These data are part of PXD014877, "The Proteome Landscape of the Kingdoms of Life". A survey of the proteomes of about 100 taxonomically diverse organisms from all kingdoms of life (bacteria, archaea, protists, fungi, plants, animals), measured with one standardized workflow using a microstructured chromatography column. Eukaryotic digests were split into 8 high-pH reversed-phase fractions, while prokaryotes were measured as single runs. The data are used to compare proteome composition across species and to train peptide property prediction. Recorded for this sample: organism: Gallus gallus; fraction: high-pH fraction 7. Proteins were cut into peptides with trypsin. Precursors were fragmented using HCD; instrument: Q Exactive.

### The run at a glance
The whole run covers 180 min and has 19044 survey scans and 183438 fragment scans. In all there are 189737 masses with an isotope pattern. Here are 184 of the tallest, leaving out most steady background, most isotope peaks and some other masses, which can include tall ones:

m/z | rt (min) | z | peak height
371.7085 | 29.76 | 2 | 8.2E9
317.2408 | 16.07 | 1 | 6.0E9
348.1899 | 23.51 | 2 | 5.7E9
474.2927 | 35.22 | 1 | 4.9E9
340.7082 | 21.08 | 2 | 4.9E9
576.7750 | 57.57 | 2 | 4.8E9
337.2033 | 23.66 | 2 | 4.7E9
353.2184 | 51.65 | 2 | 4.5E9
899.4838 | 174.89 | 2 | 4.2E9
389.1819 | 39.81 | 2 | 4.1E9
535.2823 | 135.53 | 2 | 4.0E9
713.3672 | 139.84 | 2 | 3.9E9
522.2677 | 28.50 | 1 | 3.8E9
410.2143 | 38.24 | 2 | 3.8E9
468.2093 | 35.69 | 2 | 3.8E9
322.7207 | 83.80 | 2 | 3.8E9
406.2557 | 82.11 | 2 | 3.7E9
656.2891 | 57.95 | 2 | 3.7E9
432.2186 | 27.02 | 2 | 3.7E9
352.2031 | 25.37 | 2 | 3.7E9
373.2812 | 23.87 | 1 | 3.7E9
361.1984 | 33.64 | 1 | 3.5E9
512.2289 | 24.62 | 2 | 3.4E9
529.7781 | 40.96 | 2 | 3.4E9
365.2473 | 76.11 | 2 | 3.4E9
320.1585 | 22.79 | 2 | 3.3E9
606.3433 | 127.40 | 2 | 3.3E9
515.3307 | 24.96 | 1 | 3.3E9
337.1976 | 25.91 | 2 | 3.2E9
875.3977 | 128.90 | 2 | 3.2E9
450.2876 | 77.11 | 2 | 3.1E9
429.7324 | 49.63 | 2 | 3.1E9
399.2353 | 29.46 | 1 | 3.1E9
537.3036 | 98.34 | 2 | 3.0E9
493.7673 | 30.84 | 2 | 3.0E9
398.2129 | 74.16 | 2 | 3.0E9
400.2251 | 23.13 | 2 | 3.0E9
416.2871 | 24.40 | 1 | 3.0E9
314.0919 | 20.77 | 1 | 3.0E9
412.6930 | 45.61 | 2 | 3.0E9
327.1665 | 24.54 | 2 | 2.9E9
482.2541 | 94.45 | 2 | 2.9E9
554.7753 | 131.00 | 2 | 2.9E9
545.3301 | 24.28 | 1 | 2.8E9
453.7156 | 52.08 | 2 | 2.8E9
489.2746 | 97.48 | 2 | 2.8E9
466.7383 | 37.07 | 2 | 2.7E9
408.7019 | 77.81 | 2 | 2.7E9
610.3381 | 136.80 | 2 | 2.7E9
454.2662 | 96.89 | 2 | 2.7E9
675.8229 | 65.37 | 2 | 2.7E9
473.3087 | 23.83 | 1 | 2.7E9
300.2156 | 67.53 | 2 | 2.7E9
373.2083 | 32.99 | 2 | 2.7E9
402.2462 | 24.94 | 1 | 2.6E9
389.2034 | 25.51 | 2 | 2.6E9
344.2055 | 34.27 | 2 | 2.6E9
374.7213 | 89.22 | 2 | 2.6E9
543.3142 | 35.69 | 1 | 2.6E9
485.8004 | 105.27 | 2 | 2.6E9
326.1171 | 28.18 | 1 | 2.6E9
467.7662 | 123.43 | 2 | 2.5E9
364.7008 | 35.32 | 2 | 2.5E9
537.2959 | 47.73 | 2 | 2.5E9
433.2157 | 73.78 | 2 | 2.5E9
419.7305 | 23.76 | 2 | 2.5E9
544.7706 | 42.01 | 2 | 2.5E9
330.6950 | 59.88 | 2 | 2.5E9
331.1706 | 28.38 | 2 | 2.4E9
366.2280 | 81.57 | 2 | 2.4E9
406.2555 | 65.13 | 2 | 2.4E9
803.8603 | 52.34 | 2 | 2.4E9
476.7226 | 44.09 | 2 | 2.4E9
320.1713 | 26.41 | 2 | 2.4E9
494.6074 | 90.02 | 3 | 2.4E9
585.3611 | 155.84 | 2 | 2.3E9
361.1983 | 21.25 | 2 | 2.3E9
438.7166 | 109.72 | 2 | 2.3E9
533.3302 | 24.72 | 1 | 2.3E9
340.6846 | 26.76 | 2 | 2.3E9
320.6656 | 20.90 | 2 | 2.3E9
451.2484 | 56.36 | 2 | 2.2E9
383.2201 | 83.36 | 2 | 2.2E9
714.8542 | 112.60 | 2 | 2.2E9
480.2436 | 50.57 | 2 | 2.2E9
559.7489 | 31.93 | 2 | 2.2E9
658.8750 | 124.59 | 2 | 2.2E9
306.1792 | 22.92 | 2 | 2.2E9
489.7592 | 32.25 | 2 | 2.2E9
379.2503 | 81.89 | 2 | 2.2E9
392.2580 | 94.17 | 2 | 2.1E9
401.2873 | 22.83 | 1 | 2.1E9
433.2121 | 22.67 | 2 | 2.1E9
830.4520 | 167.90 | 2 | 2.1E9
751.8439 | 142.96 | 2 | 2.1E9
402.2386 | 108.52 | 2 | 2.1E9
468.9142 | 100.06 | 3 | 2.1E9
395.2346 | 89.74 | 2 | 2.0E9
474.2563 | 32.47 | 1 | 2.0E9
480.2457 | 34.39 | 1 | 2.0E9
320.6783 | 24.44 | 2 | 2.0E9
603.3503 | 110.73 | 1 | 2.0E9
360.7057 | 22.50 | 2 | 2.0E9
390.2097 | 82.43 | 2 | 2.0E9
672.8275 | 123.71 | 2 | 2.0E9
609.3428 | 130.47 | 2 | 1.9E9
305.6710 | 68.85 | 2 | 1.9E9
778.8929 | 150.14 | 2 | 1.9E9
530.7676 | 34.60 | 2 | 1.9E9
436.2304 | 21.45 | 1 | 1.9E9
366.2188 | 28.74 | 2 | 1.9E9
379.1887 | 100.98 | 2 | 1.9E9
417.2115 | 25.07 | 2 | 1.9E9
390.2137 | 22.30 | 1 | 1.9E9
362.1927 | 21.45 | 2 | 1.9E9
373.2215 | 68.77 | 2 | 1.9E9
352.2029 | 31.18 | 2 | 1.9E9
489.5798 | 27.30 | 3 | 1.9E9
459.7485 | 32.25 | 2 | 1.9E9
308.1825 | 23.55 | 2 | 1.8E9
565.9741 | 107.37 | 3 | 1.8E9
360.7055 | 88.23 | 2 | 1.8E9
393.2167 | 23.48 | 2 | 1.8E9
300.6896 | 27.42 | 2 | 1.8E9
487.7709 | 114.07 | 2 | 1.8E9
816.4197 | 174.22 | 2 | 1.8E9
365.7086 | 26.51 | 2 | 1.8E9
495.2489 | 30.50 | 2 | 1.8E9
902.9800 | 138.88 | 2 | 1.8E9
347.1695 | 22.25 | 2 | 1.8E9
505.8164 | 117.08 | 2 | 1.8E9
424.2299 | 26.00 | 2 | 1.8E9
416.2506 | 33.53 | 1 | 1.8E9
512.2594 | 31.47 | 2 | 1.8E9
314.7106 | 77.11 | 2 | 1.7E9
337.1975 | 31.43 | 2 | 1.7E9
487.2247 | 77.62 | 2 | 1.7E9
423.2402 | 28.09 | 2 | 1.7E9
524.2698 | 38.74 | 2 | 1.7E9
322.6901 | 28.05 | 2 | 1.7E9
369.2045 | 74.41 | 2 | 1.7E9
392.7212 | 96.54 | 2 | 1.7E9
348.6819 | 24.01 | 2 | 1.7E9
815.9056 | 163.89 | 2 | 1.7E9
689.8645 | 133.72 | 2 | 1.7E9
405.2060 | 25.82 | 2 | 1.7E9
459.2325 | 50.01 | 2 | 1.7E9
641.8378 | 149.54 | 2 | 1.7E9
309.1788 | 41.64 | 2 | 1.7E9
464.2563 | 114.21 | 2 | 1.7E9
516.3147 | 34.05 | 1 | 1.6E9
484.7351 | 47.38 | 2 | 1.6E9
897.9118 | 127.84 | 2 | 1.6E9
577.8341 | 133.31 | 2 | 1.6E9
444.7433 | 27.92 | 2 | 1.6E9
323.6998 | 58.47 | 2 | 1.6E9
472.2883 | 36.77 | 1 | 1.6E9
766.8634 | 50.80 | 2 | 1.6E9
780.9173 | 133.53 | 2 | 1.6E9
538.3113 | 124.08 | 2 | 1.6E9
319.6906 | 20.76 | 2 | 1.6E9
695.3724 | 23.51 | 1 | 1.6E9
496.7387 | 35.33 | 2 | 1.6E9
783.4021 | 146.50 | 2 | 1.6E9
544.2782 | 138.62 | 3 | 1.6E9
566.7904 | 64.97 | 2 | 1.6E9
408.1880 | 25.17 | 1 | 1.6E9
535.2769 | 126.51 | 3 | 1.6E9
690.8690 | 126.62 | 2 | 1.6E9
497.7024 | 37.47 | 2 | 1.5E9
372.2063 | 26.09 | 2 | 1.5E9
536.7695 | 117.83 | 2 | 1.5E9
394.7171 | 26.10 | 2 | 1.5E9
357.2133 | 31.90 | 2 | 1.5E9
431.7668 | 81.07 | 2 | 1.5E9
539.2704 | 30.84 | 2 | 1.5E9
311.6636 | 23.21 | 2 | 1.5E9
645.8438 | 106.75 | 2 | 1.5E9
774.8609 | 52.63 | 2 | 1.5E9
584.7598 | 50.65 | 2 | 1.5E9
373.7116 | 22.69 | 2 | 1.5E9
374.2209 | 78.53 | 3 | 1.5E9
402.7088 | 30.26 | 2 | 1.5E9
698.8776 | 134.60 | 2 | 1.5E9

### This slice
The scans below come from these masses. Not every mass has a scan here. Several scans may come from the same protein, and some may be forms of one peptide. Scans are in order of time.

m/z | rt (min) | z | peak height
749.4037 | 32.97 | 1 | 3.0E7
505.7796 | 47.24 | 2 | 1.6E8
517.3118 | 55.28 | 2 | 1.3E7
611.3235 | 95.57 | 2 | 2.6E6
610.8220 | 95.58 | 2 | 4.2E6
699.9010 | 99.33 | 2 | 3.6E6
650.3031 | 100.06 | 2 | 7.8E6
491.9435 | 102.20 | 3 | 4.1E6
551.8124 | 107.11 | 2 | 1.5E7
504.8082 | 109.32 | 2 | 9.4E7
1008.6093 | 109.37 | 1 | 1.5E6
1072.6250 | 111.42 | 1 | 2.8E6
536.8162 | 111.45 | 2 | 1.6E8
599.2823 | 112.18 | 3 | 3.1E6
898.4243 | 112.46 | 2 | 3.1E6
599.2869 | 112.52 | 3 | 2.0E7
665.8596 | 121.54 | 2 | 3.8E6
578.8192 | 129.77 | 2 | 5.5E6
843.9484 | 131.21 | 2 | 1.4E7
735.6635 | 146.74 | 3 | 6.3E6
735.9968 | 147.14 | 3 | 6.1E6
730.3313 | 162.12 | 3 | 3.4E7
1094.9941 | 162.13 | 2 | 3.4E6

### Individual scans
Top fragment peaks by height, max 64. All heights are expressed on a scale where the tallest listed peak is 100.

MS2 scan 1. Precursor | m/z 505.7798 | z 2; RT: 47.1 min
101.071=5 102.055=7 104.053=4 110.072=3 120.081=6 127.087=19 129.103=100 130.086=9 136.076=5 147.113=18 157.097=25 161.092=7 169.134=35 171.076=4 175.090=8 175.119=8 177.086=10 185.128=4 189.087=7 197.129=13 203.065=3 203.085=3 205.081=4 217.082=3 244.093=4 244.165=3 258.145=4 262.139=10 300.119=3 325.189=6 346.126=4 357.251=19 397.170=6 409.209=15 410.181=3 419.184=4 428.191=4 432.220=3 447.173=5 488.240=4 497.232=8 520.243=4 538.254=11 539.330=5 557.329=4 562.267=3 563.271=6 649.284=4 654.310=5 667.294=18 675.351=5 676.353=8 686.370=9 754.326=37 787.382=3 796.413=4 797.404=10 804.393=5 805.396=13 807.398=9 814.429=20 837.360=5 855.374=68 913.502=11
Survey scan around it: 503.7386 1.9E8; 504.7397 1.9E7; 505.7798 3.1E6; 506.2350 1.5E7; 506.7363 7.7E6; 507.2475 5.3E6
Labelled peaks: 147.113 -> y1 +K; 357.251 -> y3 +PL; 557.329 -> y5 +AE; 686.370 -> y6 +E; 814.429 -> y7 +Q; 913.502 -> y8 +V; 197.129 -> b2 +PV; 325.189 -> b3 +Q; 654.310 -> b6 +EAE; 129.103 -> y1-H2O; 130.086 -> y1-NH3; 796.413 -> y7-H2O; 797.404 -> y7-NH3; 169.134 -> a2; 101.071 -> imm. Q; 102.055 -> imm. E
Peptide matches:
#1 PVQEAEPLK | 0.99

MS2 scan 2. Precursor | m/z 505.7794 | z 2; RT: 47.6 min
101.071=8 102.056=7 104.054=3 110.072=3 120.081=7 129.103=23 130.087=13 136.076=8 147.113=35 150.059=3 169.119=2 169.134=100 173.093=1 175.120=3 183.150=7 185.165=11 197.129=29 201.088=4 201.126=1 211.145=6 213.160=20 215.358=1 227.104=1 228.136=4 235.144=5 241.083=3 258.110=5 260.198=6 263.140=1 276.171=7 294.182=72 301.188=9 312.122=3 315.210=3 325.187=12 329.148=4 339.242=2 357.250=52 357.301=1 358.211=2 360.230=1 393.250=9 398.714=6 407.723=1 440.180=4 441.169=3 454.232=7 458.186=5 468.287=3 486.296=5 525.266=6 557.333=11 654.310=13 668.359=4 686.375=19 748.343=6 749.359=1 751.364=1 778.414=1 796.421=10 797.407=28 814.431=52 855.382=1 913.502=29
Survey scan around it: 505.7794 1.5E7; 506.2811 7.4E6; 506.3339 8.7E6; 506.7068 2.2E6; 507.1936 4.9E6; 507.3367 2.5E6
The same precursor as scan 1. Shared peaks include scan 1's b3, b6, y1, y3, y5, y6, y7 and y8.
Labelled peaks: 147.113 -> y1 +K; 260.198 -> y2 +L; 357.250 -> y3 +P; 486.296 -> y4 +E; 557.333 -> y5 +A; 686.375 -> y6 +E; 814.431 -> y7 +Q; 407.723 -> y7++; 913.502 -> y8 +V; 197.129 -> b2 +PV; 325.187 -> b3 +Q; 454.232 -> b4 +E; 525.266 -> b5 +A; 654.310 -> b6 +E; 751.364 -> b7 +P; 129.103 -> y1-H2O; 130.087 -> y1-NH3; 339.242 -> y3-H2O; 468.287 -> y4-H2O; 668.359 -> y6-H2O; 796.421 -> y7-H2O; 797.407 -> y7-NH3; 398.714 -> y7-H2O++; 169.134 -> a2; 173.093 -> EA-CO internal; 183.150 -> PL-CO internal; 201.088 -> EA internal; 211.145 -> PL internal; 227.104 -> EP internal; 228.136 -> VQ internal; 258.110 -> QE internal; 329.148 -> QEA internal; 458.186 -> QEAE internal; 101.071 -> imm. Q; 102.056 -> imm. E
Peptide matches:
#1 PVQEAEPLK | 0.99

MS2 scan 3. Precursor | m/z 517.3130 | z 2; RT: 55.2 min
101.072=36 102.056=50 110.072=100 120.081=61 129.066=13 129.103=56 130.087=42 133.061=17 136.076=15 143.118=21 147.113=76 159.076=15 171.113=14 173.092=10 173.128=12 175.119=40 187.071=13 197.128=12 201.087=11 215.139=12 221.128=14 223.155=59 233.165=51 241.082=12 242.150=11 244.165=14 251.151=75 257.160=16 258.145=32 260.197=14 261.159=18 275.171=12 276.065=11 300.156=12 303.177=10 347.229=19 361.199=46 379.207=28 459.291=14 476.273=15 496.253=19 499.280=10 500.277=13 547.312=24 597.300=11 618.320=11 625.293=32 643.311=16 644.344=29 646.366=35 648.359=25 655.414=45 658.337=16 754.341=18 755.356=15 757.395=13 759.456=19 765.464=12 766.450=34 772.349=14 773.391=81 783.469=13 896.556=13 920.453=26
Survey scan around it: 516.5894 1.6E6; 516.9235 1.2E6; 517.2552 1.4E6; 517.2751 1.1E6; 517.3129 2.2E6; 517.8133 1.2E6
Labelled peaks: 147.113 -> y1 +K; 275.171 -> y2 +Q; 459.291 -> y4 +AL; 655.414 -> y6 +PV; 783.469 -> y7 +Q; 896.556 -> y8 +L; 251.151 -> b2 +HL; 379.207 -> b3 +Q; 646.366 -> b6 +PVA; 759.456 -> b7 +L; 129.103 -> y1-H2O; 130.087 -> y1-NH3; 257.160 -> y2-H2O; 258.145 -> y2-NH3; 766.450 -> y7-NH3; 361.199 -> b3-H2O; 223.155 -> a2; 101.072 -> imm. Q; 110.072 -> imm. H
Peptide matches:
#1 HLQPVALQK | 0.99
Looks chimeric with: ELRDEEQTAESIK, 3+, precursor 516.59. Ions: 260.197 -> y2; 347.229 -> y3; 476.273 -> y4; 547.312 -> y5; 648.359 -> y6; 772.349 -> b6

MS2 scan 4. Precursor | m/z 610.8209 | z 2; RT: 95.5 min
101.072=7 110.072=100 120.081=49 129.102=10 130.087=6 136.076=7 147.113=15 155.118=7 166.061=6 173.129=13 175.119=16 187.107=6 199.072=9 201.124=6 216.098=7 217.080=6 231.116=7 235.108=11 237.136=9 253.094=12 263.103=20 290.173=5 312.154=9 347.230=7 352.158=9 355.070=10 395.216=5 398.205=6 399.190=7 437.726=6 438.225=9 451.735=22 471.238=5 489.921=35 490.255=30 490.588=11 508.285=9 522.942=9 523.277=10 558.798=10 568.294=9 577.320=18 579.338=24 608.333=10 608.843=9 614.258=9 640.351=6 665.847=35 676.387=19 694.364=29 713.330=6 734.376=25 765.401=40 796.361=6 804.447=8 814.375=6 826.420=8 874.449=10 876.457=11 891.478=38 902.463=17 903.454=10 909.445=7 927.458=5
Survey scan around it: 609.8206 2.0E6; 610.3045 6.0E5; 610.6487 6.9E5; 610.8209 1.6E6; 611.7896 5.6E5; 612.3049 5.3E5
Labelled peaks: 147.113 -> y1 +K; 347.230 -> y3 +SL; 577.320 -> y5 +TE; 676.387 -> y6 +V; 804.447 -> y7 +Q; 891.478 -> y8 +S; 217.080 -> b2 +ES; 129.102 -> y1-H2O; 130.087 -> y1-NH3; 874.449 -> y8-NH3; 437.726 -> y8-NH3++; 199.072 -> b2-H2O; 312.154 -> b3-H2O; 399.190 -> b4-H2O; 101.072 -> imm. Q
Peptide matches:
#1 ESISQVTESLK | 0.99

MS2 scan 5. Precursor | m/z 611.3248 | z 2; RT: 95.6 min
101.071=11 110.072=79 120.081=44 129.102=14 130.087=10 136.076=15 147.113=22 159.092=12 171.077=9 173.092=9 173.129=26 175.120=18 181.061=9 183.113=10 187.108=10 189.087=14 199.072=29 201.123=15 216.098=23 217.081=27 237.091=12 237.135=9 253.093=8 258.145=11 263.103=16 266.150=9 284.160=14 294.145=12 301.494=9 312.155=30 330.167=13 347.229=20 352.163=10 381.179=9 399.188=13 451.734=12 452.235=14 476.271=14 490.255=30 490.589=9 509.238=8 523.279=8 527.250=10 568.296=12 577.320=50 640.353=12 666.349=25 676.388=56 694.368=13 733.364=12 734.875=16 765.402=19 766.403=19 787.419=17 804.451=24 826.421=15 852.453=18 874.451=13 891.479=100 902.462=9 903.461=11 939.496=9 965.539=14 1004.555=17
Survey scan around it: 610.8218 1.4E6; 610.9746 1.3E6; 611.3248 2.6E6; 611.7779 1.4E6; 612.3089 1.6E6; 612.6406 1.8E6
Labelled peaks: 147.113 -> y1 +K; 347.229 -> y3 +SL; 476.271 -> y4 +E; 577.320 -> y5 +T; 676.388 -> y6 +V; 804.451 -> y7 +Q; 891.479 -> y8 +S; 1004.555 -> y9 +I; 217.081 -> b2 +ES; 330.167 -> b3 +I; 129.102 -> y1-H2O; 130.087 -> y1-NH3; 787.419 -> y7-NH3; 874.451 -> y8-NH3; 199.072 -> b2-H2O; 312.155 -> b3-H2O; 399.188 -> b4-H2O; 527.250 -> b5-H2O; 189.087 -> a2; 173.129 -> SI-CO internal; 183.113 -> SI-H2O internal; 201.123 -> SI internal; 216.098 -> SQ internal; 101.071 -> imm. Q
Peptide matches:
#1 ESISQVTESLK picked at isotope +1 | 0.99

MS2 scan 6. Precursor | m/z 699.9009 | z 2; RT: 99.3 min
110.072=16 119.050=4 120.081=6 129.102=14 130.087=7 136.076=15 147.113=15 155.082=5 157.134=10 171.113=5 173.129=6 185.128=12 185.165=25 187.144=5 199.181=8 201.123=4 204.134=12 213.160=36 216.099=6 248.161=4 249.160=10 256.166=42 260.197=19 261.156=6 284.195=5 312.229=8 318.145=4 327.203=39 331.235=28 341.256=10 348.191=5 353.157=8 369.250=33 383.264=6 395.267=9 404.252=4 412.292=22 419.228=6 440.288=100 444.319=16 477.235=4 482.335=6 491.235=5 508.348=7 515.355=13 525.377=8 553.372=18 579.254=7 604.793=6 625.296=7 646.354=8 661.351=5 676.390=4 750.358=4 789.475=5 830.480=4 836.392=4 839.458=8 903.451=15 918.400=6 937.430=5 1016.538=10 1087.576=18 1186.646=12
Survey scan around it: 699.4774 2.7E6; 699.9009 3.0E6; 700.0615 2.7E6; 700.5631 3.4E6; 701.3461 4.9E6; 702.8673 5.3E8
Labelled peaks: 147.113 -> y1 +K; 204.134 -> y2 +G; 404.252 -> y4 +SI; 661.351 -> y6 +QE; 903.451 -> y8 +NQ; 1016.538 -> y9 +L; 1087.576 -> y10 +A; 1186.646 -> y11 +V; 213.160 -> b2 +VL; 312.229 -> b3 +V; 383.264 -> b4 +A; 129.102 -> y1-H2O; 130.087 -> y1-NH3; 185.165 -> a2; 284.195 -> LVA internal
Peptide matches:
#1 VLVALNQQESIGK | 0.99

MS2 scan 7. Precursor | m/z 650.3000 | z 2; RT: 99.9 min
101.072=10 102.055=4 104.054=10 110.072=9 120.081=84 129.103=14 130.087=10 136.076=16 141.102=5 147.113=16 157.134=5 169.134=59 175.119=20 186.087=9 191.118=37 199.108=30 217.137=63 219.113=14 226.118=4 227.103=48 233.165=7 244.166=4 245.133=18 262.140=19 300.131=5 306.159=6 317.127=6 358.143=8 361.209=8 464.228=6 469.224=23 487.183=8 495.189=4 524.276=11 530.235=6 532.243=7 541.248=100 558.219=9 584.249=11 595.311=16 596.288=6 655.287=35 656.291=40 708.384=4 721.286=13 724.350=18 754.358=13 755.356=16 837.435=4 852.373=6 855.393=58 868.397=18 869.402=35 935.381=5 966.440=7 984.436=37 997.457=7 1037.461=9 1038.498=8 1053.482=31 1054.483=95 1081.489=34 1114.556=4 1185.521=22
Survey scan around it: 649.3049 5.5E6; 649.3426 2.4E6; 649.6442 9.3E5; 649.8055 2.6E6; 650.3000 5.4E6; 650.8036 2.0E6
Labelled peaks: 147.113 -> y1 +K; 262.140 -> y2 +D; 361.209 -> y3 +V; 524.276 -> y4 +Y; 595.311 -> y5 +A; 724.350 -> y6 +E; 855.393 -> y7 +M; 984.436 -> y8 +E; 1081.489 -> y9 +P; 541.248 -> y9++; 219.113 -> b2 +FA; 129.103 -> y1-H2O; 130.087 -> y1-NH3; 532.243 -> y9-H2O++; 191.118 -> a2; 358.143 -> PEM internal; 487.183 -> PEME internal; 495.189 -> MEAY internal; 721.286 -> PEMEAY internal; 102.055 -> imm. E; 104.054 -> imm. M; 120.081 -> imm. F; 136.076 -> imm. Y
Peptide matches:
#1 FAPEMEAYVDK | 0.99

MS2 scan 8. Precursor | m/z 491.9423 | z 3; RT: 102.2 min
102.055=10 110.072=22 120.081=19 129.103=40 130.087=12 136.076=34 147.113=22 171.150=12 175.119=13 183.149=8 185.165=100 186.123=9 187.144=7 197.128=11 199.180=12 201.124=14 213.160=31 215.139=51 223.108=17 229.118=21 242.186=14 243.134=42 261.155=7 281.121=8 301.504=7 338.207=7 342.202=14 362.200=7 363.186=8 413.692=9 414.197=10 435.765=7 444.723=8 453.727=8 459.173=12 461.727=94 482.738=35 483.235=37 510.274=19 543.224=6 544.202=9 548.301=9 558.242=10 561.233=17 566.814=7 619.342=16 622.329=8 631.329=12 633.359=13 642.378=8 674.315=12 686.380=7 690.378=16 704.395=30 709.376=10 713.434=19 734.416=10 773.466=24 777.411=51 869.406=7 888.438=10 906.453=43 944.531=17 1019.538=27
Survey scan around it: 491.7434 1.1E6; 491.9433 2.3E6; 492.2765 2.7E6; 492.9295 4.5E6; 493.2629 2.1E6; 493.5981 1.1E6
Labelled peaks: 147.113 -> y1 +K; 363.186 -> y3 +SE; 548.301 -> y4 +K[+57.0215]; 619.342 -> y5 +A; 690.378 -> y6 +A; 777.411 -> y7 +S; 906.453 -> y8 +E; 453.727 -> y8++; 1019.538 -> y9 +L; 510.274 -> y9++; 566.814 -> y10++ +L; 213.160 -> b2 +LV; 342.202 -> b3 +E; 129.103 -> y1-H2O; 130.087 -> y1-NH3; 888.438 -> y8-H2O; 444.723 -> y8-H2O++; 622.329 -> y11-H2O++; 185.165 -> a2; 102.055 -> imm. E
Peptide matches:
#1 LVELLESAAK[+57.0215]SEK | 0.90

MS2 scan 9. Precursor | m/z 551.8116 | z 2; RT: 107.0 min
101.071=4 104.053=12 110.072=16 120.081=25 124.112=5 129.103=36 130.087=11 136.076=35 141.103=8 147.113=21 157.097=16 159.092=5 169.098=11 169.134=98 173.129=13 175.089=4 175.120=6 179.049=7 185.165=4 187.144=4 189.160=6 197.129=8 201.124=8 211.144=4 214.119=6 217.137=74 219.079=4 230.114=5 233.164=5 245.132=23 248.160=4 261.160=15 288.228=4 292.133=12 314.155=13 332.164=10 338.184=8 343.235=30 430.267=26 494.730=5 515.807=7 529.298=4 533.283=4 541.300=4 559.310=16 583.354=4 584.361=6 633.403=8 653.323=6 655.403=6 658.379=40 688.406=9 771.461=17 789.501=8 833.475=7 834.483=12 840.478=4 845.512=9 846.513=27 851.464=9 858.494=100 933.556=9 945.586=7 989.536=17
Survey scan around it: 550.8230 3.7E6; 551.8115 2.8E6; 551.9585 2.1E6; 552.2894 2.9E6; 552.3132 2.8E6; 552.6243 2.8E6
Labelled peaks: 147.113 -> y1 +K; 343.235 -> y3 +PV; 430.267 -> y4 +S; 559.310 -> y5 +E; 658.379 -> y6 +V; 771.461 -> y7 +I; 858.494 -> y8 +S; 989.536 -> y9 +M; 245.132 -> b2 +LM; 332.164 -> b3 +S; 129.103 -> y1-H2O; 130.087 -> y1-NH3; 541.300 -> y5-H2O; 840.478 -> y8-H2O; 314.155 -> b3-H2O; 217.137 -> a2; 169.134 -> PV-CO internal; 173.129 -> SI-CO internal; 197.129 -> PV internal; 201.124 -> SI internal; 219.079 -> MS internal; 104.053 -> imm. M
Peptide matches:
#1 LMSIVESPVK | 0.99

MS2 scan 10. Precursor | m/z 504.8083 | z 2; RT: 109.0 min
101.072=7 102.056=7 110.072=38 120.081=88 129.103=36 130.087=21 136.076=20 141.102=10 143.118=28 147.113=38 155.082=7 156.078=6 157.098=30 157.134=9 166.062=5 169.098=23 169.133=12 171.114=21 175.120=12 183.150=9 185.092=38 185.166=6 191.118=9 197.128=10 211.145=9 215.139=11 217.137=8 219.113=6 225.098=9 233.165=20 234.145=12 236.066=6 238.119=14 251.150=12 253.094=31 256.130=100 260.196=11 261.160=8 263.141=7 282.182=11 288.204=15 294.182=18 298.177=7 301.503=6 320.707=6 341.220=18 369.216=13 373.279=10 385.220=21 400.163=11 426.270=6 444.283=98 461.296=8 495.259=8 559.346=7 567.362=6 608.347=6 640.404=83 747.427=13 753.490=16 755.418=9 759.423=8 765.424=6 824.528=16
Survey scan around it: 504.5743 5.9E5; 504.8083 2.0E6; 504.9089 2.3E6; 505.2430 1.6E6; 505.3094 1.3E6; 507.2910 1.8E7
Labelled peaks: 147.113 -> y1 +K; 234.145 -> y2 +S; 444.283 -> y4 +PL; 640.404 -> y6 +PV; 320.707 -> y6++; 753.490 -> y7 +L; 824.528 -> y8 +A; 461.296 -> y9++ +P; 185.092 -> b2 +SP; 256.130 -> b3 +A; 369.216 -> b4 +L; 129.103 -> y1-H2O; 130.087 -> y1-NH3; 426.270 -> y4-H2O; 238.119 -> b3-H2O; 157.098 -> a2; 341.220 -> a4; 141.102 -> PA-CO internal; 169.098 -> PA internal; 169.133 -> PV-CO internal; 183.150 -> LP-CO internal; 197.128 -> PV internal; 211.145 -> LP internal; 282.182 -> PAL internal; 294.182 -> PVP internal; 298.177 -> PLS internal
Peptide matches:
#1 SPALPVPLSK | 0.99

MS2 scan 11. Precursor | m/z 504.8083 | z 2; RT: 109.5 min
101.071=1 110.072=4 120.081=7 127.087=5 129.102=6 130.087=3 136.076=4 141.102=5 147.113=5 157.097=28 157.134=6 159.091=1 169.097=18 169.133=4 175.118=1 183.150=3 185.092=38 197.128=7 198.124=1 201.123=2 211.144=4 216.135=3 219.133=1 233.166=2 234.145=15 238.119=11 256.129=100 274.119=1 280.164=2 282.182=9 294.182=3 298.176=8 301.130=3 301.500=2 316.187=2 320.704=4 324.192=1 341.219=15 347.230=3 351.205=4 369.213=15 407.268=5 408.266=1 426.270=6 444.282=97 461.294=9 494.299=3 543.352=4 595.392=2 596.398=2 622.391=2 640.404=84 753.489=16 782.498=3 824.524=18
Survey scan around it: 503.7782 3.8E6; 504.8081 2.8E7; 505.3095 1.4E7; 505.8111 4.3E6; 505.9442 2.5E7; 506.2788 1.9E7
Same precursor as scan 10. Shared peaks include scan 10's y1, y2, y4, y6, y6++, y7, y8 and y9++.
Labelled peaks: 147.113 -> y1 +K; 234.145 -> y2 +S; 347.230 -> y3 +L; 444.282 -> y4 +P; 543.352 -> y5 +V; 640.404 -> y6 +P; 320.704 -> y6++; 753.489 -> y7 +L; 824.524 -> y8 +A; 461.294 -> y9++ +P; 185.092 -> b2 +SP; 256.129 -> b3 +A; 369.213 -> b4 +L; 129.102 -> y1-H2O; 130.087 -> y1-NH3; 216.135 -> y2-H2O; 426.270 -> y4-H2O; 622.391 -> y6-H2O; 238.119 -> b3-H2O; 351.205 -> b4-H2O; 157.097 -> a2; 341.219 -> a4; 141.102 -> PA-CO internal; 169.097 -> PA internal; 169.133 -> PV-CO internal; 183.150 -> LP-CO internal; 197.128 -> PV internal; 201.123 -> LS internal; 211.144 -> LP internal; 280.164 -> PLS-H2O internal; 282.182 -> PAL internal; 294.182 -> PVP internal; 298.176 -> PLS internal; 407.268 -> LPVP internal; 494.299 -> PVPLS internal
Peptide matches:
#1 SPALPVPLSK | 0.99

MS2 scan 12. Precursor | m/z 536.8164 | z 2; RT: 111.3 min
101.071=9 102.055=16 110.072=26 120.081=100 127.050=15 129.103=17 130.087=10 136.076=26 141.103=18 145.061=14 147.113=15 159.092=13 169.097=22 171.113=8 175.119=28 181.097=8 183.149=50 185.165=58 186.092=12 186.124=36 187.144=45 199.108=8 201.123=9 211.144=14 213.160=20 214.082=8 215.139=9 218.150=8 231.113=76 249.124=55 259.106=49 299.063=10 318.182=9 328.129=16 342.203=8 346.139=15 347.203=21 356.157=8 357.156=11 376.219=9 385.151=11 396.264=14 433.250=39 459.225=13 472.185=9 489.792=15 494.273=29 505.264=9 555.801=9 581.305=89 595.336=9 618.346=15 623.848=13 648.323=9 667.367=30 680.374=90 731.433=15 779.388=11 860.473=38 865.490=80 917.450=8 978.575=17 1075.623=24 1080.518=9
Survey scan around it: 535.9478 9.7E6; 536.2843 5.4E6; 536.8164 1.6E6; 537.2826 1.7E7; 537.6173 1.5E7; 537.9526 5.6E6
Against scan 8, the neutral mass is about 401.19 Da lighter. Shared peaks include scan 8's b2, b3 and y1. Shifted by that mass: scan 8's y5 to 218.150 (y2 here), y7 to 376.219 (y4 here), y8 to 505.264 (y5 here), y9 to 618.346 (y6 here).
Labelled peaks: 147.113 -> y1 +K; 218.150 -> y2 +A; 376.219 -> y4 +SA; 505.264 -> y5 +E; 618.346 -> y6 +L; 731.433 -> y7 +L; 860.473 -> y8 +E; 213.160 -> b2 +LV; 342.203 -> b3 +E; 129.103 -> y1-H2O; 130.087 -> y1-NH3; 201.123 -> y2-NH3; 185.165 -> a2; 102.055 -> imm. E
Peptide matches:
#1 LVELLESAAK | 0.90

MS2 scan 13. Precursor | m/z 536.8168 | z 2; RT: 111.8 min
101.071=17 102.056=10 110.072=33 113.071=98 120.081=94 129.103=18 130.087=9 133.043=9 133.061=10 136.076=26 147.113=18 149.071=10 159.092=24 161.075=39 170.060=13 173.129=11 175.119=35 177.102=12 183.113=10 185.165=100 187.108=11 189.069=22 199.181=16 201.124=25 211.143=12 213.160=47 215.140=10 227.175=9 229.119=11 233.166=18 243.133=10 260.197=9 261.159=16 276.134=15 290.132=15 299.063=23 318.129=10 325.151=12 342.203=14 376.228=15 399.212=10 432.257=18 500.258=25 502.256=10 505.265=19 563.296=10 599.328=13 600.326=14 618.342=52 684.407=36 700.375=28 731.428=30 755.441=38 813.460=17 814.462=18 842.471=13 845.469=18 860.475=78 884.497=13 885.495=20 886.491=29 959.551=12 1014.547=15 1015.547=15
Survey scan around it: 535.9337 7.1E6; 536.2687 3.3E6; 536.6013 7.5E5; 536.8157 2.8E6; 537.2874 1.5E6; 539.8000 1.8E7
Same precursor as scan 12. The peaks in common include that scan's b2, b3, y1, y5, y6, y7 and y8.
Labelled peaks: 147.113 -> y1 +K; 505.265 -> y5; 618.342 -> y6 +L; 731.428 -> y7 +L; 860.475 -> y8 +E; 959.551 -> y9 +V; 213.160 -> b2 +LV; 342.203 -> b3 +E; 129.103 -> y1-H2O; 130.087 -> y1-NH3; 201.124 -> y2-NH3; 600.326 -> y6-H2O; 842.471 -> y8-H2O; 185.165 -> a2; 102.056 -> imm. E
Peptide matches:
#1 LVELLESAAK | 0.99

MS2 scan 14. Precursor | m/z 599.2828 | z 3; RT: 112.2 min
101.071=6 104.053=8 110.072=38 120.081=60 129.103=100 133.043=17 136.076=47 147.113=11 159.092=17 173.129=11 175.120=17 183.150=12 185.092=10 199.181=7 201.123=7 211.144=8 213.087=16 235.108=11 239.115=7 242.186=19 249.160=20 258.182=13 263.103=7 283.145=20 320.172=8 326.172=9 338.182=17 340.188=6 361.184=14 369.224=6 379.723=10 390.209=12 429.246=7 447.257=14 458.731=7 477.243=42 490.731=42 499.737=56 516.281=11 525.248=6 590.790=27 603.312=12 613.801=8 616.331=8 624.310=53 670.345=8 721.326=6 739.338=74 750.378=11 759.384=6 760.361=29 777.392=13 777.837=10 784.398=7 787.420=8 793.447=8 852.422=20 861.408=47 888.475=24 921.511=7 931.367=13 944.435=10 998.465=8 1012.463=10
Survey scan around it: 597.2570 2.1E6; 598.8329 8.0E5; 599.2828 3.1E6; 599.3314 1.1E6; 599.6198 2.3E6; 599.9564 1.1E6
Labelled peaks: 175.120 -> y1 +R; 390.209 -> y3 +TN; 477.243 -> y4 +S; 624.310 -> y5 +F; 739.338 -> y6 +D; 852.422 -> y7 +L; 1012.463 -> y8 +C[+57.0215]; 777.837 -> y13++; 242.186 -> b2 +LK; 784.398 -> b7; 944.435 -> b8 +C[+57.0215]; 721.326 -> y6-H2O; 326.172 -> PDL internal; 120.081 -> imm. F; 133.043 -> imm. C(cam)
Peptide matches:
#1 LKPDLGC[+57.0215]C[+57.0215]LDFSTNR | 0.90

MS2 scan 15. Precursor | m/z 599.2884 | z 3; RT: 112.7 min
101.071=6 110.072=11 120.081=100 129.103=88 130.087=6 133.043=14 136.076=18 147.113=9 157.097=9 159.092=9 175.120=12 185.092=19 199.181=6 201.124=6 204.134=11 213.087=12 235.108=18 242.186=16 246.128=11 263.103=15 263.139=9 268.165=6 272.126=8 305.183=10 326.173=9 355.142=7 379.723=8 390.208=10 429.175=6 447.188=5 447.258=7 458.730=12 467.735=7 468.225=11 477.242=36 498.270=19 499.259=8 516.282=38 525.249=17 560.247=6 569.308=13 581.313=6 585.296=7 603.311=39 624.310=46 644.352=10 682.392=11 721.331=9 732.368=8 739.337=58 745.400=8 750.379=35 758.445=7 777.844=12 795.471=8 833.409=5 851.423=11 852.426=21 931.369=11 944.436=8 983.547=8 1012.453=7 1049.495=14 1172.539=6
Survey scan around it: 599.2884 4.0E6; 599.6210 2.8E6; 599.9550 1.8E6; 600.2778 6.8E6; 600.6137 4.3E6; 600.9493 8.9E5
Same precursor as scan 14. Shared peaks include that scan's y1, y3, y4, y5, y6, y7, y8 and y13++.
Labelled peaks: 175.120 -> y1 +R; 390.208 -> y3 +TN; 477.242 -> y4 +S; 624.310 -> y5 +F; 739.337 -> y6 +D; 852.426 -> y7 +L; 1012.453 -> y8 +C[+57.0215]; 777.844 -> y13++; 242.186 -> b2 +LK; 944.436 -> b8; 1172.539 -> b10 +LD; 721.331 -> y6-H2O; 326.173 -> PDL internal; 120.081 -> imm. F; 133.043 -> imm. C(cam)
Peptide matches:
#1 LKPDLGC[+57.0215]C[+57.0215]LDFSTNR | 0.99

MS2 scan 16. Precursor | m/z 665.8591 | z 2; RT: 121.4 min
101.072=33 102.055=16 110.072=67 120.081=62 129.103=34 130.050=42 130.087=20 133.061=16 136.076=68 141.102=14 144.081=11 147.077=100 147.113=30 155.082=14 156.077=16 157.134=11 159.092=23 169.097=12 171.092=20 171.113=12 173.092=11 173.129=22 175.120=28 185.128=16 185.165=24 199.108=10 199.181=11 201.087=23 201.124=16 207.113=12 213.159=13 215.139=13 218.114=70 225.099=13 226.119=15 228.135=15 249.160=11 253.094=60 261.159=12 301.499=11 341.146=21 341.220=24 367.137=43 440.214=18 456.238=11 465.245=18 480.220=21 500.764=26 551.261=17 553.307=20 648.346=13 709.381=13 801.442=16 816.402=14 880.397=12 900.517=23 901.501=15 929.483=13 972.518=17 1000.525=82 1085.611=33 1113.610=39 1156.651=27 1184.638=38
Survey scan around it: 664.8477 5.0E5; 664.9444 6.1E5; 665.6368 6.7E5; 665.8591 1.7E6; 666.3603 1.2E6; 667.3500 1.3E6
Labelled peaks: 147.077 -> y1 +Q; 218.114 -> y2 +A; 201.087 -> b2 +EA; 816.402 -> b8; 929.483 -> b9 +L; 465.245 -> b9++; 1000.525 -> b10 +A; 500.764 -> b10++; 1113.610 -> b11 +L; 1184.638 -> b12 +A; 130.050 -> y1-NH3; 456.238 -> b9-H2O++; 102.055 -> a1; 173.092 -> a2; 1085.611 -> a11; 1156.651 -> a12; 101.072 -> imm. Q; 120.081 -> imm. F
Peptide matches:
#1 EAARPGFSLALAQ | 0.85
#2 AEARPGFSLALAQ | 0.10
The order of two neighbouring residues is in doubt.

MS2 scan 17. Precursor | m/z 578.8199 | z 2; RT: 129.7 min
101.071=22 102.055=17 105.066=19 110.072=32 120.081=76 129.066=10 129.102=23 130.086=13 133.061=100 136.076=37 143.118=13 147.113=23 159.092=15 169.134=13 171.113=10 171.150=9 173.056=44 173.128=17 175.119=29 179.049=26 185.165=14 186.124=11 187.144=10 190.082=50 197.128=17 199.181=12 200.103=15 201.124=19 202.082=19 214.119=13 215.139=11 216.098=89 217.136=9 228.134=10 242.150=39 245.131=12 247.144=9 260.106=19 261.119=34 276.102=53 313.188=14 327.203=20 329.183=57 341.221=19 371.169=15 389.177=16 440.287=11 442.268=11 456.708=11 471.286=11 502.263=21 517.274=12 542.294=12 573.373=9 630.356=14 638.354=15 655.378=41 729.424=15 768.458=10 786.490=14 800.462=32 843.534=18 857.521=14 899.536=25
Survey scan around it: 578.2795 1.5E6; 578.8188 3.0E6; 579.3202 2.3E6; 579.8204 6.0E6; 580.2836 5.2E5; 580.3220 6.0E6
Labelled peaks: 133.061 -> y1 +N; 190.082 -> y2 +G; 261.119 -> y3 +A; 389.177 -> y4 +Q; 502.263 -> y5 +L; 216.098 -> b2 +SQ; 329.183 -> b3 +L; 442.268 -> b4 +I; 655.378 -> b6 +NV; 768.458 -> b7 +L; 173.056 -> y2-NH3; 371.169 -> y4-H2O; 638.354 -> b6-NH3; 313.188 -> LQA internal; 327.203 -> INV internal; 341.221 -> LIN internal; 440.287 -> LINV internal; 101.071 -> imm. Q
Peptide matches:
#1 SQLINVLQAGN | 0.99

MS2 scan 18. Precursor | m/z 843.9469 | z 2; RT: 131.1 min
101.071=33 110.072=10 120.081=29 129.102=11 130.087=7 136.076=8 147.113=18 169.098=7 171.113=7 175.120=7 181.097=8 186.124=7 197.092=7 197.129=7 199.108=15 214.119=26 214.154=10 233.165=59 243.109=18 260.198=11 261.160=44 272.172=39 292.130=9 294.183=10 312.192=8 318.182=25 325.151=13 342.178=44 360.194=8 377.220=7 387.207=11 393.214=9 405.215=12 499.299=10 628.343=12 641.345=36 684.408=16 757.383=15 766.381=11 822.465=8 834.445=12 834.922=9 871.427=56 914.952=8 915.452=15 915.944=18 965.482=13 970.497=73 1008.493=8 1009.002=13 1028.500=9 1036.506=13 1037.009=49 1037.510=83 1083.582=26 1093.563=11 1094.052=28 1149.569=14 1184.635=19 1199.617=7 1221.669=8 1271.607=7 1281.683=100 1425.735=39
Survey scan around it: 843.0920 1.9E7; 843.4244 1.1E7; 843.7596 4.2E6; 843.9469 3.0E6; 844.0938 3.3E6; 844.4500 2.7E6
Labelled peaks: 175.120 -> y1 +R; 272.172 -> y2 +P; 499.299 -> y4 +NI; 628.343 -> y5 +E; 757.383 -> y6 +E; 871.427 -> y7 +N; 970.497 -> y8 +V; 1083.582 -> y9 +I; 1184.635 -> y10 +T; 1281.683 -> y11 +P; 641.345 -> y11++; 1425.735 -> y13 +GS; 261.160 -> b2 +LF; 318.182 -> b3 +G; 405.215 -> b4 +S; 387.207 -> b4-H2O; 233.165 -> a2; 377.220 -> a4; 834.445 -> parent-H2O++; 171.113 -> PT-CO internal; 181.097 -> PT-H2O internal; 186.124 -> VN-CO internal; 199.108 -> PT internal; 214.119 -> VN internal; 292.130 -> FGS internal; 294.183 -> PTI-H2O internal; 312.192 -> PTI internal; 120.081 -> imm. F
Peptide matches:
#1 LFGSPTIVNEENIPR picked at isotope +1 | 0.99

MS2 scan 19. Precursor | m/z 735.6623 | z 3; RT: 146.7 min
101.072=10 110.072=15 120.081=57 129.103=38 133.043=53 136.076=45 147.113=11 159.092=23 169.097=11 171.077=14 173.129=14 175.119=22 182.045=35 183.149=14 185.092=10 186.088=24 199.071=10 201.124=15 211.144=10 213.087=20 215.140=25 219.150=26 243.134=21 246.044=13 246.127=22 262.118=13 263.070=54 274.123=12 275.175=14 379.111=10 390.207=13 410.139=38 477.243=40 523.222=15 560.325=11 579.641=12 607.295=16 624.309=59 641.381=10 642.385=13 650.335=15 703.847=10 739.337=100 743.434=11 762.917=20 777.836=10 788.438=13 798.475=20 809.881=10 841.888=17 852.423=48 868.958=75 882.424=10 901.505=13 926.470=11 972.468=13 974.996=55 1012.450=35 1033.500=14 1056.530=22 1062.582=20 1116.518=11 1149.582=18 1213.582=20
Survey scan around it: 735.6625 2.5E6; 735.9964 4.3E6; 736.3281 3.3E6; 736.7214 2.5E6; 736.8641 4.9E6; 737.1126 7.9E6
Compared with scan 15, this peptide measures about 409.12 Da heavier. Shared peaks include that scan's y1, y3, y4, y5, y6, y7, y8 and y13++.
Labelled peaks: 175.119 -> y1 +R; 390.207 -> y3 +TN; 477.243 -> y4 +S; 624.309 -> y5 +F; 739.337 -> y6 +D; 852.423 -> y7 +L; 1012.450 -> y8 +C[+57.0215]; 777.836 -> y13++; 841.888 -> y14++ +K; 263.070 -> b2 +DM[+15.9949]; 410.139 -> b3 +F; 523.222 -> b4 +L; 1033.500 -> b9; 199.071 -> b2-CH4SO; 120.081 -> imm. F; 133.043 -> imm. C(cam)
Peptide matches:
#1 DM[+15.9949]FLKPDLGC[+57.0215]C[+57.0215]LDFSTNR | 0.99

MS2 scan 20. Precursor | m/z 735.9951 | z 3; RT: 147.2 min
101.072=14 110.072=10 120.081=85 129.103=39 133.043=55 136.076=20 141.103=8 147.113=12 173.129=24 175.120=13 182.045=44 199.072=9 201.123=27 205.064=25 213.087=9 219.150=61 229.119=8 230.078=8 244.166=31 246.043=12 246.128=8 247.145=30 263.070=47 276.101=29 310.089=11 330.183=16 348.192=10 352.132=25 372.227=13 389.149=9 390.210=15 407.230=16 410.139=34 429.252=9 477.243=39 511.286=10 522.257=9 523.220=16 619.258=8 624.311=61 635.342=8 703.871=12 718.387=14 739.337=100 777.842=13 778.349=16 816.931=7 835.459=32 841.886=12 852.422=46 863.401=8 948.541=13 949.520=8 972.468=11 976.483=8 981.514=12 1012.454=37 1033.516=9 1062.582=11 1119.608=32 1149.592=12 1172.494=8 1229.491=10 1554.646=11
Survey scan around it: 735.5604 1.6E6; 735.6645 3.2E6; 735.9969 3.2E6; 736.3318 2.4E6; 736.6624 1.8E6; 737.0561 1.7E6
Labelled peaks: 175.120 -> y1 +R; 390.210 -> y3 +TN; 477.243 -> y4 +S; 624.311 -> y5 +F; 739.337 -> y6 +D; 852.422 -> y7 +L; 1012.454 -> y8 +C[+57.0215]; 1172.494 -> y9 +C[+57.0215]; 777.842 -> y13++; 841.886 -> y14++ +K; 263.070 -> b2 +DM[+15.9949]; 410.139 -> b3 +F; 523.220 -> b4 +L; 863.401 -> b7 +KPD; 976.483 -> b8 +L; 199.072 -> b2-CH4SO; 201.123 -> DL-CO internal; 213.087 -> PD internal; 229.119 -> DL internal; 389.149 -> C[+57.0215]LD internal; 120.081 -> imm. F; 133.043 -> imm. C(cam); 778.349 -> y13++ isotope
Peptide matches:
#1 DM[+15.9949]FLKPDLGC[+57.0215]C[+57.0215]LDFSTNR picked at isotope +1 | 0.99

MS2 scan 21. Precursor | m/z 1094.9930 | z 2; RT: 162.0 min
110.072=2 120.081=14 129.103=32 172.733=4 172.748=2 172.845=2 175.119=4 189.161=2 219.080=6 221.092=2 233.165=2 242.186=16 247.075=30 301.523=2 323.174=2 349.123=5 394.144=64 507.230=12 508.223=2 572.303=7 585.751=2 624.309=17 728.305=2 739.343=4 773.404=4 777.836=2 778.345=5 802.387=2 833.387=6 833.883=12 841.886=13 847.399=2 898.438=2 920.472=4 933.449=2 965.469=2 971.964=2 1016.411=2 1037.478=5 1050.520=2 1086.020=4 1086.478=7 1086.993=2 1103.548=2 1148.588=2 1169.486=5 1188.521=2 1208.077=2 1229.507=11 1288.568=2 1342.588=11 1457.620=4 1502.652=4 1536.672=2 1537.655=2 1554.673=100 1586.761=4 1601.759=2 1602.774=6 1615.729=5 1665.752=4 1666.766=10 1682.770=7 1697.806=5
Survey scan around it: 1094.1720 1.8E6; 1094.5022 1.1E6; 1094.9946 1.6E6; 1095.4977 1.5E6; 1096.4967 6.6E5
Relative to scan 19, the neutral mass is about 15.99 Da lighter. Recurring here: scan 19's y1, y5, y6, y13++ and y14++. Shifted by that mass: that scan's b2 to 247.075, b3 to 394.144, b4 to 507.230.
Labelled peaks: 175.119 -> y1 +R; 624.309 -> y5; 739.343 -> y6 +D; 1229.507 -> y10; 1342.588 -> y11 +L; 1457.620 -> y12 +D; 1554.673 -> y13 +P; 777.836 -> y13++; 1682.770 -> y14 +K; 841.886 -> y14++; 898.438 -> y15++ +L; 971.964 -> y16++ +F; 1037.478 -> y17++ +M; 247.075 -> b2 +DM; 394.144 -> b3 +F; 507.230 -> b4 +L; 847.399 -> b7 +KPD; 1536.672 -> y13-H2O; 1537.655 -> y13-NH3; 1665.752 -> y14-NH3; 219.080 -> a2; 1086.478 -> parent-NH3++; 242.186 -> LK internal; 120.081 -> imm. F
Peptide matches:
#1 DMFLKPDLGC[+57.0215]C[+57.0215]LDFSTNR | 0.99

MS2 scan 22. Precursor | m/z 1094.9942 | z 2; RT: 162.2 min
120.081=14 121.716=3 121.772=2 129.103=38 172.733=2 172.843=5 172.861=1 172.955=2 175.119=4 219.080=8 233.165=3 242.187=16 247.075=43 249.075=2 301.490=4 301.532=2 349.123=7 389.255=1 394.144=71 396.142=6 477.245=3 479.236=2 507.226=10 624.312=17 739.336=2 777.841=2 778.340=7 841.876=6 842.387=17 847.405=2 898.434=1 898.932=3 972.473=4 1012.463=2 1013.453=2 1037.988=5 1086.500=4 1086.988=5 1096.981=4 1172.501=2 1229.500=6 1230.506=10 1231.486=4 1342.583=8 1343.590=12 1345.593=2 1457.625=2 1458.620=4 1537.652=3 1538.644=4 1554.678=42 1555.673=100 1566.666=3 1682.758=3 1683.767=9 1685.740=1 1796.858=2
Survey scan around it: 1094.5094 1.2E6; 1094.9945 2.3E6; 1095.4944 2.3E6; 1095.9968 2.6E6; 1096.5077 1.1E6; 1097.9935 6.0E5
Same precursor as scan 21 and at about the same time. Shared peaks include that scan's y10, y11, y12, y13, y13++, y14, y14++ and y15++.
Labelled peaks: 175.119 -> y1 +R; 477.245 -> y4 +STN; 624.312 -> y5 +F; 739.336 -> y6 +D; 1012.463 -> y8 +C[+57.0215]L; 1172.501 -> y9 +C[+57.0215]; 1229.500 -> y10 +G; 1342.583 -> y11 +L; 1457.625 -> y12 +D; 1554.678 -> y13 +P; 777.841 -> y13++; 1682.758 -> y14 +K; 841.876 -> y14++; 898.434 -> y15++ +L; 247.075 -> b2 +DM; 394.144 -> b3 +F; 507.226 -> b4 +L; 847.405 -> b7 +KPD; 1537.652 -> y13-NH3; 219.080 -> a2; 479.236 -> a4; 1086.500 -> parent-NH3++; 242.187 -> LK internal; 389.255 -> FLK internal; 120.081 -> imm. F; 1343.590 -> y11 isotope; 1538.644 -> y13-NH3 isotope
Peptide matches:
#1 DMFLKPDLGC[+57.0215]C[+57.0215]LDFSTNR | 0.99

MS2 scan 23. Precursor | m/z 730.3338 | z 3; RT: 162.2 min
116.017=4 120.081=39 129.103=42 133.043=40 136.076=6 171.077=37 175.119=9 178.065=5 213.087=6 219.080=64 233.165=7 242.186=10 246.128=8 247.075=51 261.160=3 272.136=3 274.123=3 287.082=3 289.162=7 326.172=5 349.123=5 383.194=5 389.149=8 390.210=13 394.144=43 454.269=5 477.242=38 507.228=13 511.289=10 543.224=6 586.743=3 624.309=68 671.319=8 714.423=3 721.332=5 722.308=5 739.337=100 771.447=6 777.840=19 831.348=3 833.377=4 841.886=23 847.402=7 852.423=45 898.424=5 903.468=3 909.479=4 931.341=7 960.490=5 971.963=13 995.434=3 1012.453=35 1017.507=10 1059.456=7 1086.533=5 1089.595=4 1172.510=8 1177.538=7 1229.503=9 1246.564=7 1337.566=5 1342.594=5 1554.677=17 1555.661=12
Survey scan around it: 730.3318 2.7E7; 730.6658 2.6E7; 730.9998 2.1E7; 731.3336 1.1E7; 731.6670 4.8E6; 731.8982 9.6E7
The same neutral mass as scan 22, at another charge and at about the same time. The peaks in common include that scan's y6, y8, y10, y11, y13, y13++, y14++ and y15++.
Labelled peaks: 175.119 -> y1 +R; 289.162 -> y2 +N; 390.210 -> y3 +T; 477.242 -> y4 +S; 624.309 -> y5 +F; 739.337 -> y6 +D; 852.423 -> y7 +L; 1012.453 -> y8 +C[+57.0215]; 586.743 -> y9++ +C[+57.0215]; 1229.503 -> y10 +G; 1342.594 -> y11 +L; 1554.677 -> y13 +PD; 777.840 -> y13++; 841.886 -> y14++ +K; 898.424 -> y15++ +L; 971.963 -> y16++ +F; 247.075 -> b2 +DM; 394.144 -> b3 +F; 507.228 -> b4 +L; 847.402 -> b7 +KPD; 960.490 -> b8 +L; 1017.507 -> b9 +G; 1177.538 -> b10 +C[+57.0215]; 1337.566 -> b11 +C[+57.0215]; 272.136 -> y2-NH3; 721.332 -> y6-H2O; 722.308 -> y6-NH3; 995.434 -> y8-NH3; 833.377 -> y14-NH3++; 219.080 -> a2; 213.087 -> PD internal; 233.165 -> FL-CO internal; 242.186 -> LK internal; 246.128 -> C[+57.0215]L-CO internal; 261.160 -> FL internal; 274.123 -> C[+57.0215]L internal; 326.172 -> PDL internal; 383.194 -> PDLG internal; 389.149 -> C[+57.0215]LD internal; 454.269 -> LKPD internal; 543.224 -> PDLGC[+57.0215] internal; 120.081 -> imm. F; 133.043 -> imm. C(cam)
Peptide matches:
#1 DMFLKPDLGC[+57.0215]C[+57.0215]LDFSTNR | 0.99

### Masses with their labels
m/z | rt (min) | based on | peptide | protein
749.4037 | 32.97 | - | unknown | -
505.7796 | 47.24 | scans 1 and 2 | PVQEAEPLK | MYBBP1A
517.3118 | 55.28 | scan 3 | HLQPVALQK | MYBBP1A
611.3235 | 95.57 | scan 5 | ESISQVTESLK picked at isotope +1 | MYBBP1A
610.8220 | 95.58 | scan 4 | ESISQVTESLK | MYBBP1A
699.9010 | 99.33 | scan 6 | VLVALNQQESIGK | MYBBP1A
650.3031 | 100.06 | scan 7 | FAPEMEAYVDK | MYBBP1A
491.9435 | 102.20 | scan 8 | LVELLESAAK[+57.0215]SEK | MYBBP1A
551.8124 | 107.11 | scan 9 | LMSIVESPVK | MYBBP1A
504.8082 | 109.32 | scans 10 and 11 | SPALPVPLSK | MYBBP1A
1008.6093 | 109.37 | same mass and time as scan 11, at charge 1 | SPALPVPLSK | MYBBP1A
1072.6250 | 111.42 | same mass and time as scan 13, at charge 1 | LVELLESAAK | MYBBP1A
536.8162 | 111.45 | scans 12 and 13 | LVELLESAAK | MYBBP1A
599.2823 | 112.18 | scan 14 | LKPDLGC[+57.0215]C[+57.0215]LDFSTNR | MYBBP1A
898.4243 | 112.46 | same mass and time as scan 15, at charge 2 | LKPDLGC[+57.0215]C[+57.0215]LDFSTNR | MYBBP1A
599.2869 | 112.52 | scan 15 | LKPDLGC[+57.0215]C[+57.0215]LDFSTNR | MYBBP1A
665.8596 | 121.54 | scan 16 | EAARPGFSLALAQ | MYBBP1A
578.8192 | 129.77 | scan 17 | SQLINVLQAGN | MYBBP1A
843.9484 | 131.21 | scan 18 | LFGSPTIVNEENIPR picked at isotope +1 | MYBBP1A
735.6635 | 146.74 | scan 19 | DM[+15.9949]FLKPDLGC[+57.0215]C[+57.0215]LDFSTNR | MYBBP1A
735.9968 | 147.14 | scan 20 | DM[+15.9949]FLKPDLGC[+57.0215]C[+57.0215]LDFSTNR picked at isotope +1 | MYBBP1A
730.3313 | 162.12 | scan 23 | DMFLKPDLGC[+57.0215]C[+57.0215]LDFSTNR | MYBBP1A
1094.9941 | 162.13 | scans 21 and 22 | DMFLKPDLGC[+57.0215]C[+57.0215]LDFSTNR | MYBBP1A

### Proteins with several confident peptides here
- Scans 1, 2, 3, 4, 5, 6, 7, 8, 9, 10, 11, 12, 13, 14, 15, 16, 17, 18, 19, 20, 21, 22 and 23: 14 peptides of MYB binding protein 1a (MYBBP1A, A0A8V1AI99). These scans cover residues 77-89, 234-261, 350-360, 398-406, 413-430, 456-465, 767-777, 949-958, 1067-1077, 1120-1132 and 1161-1169 of its 1317 residues.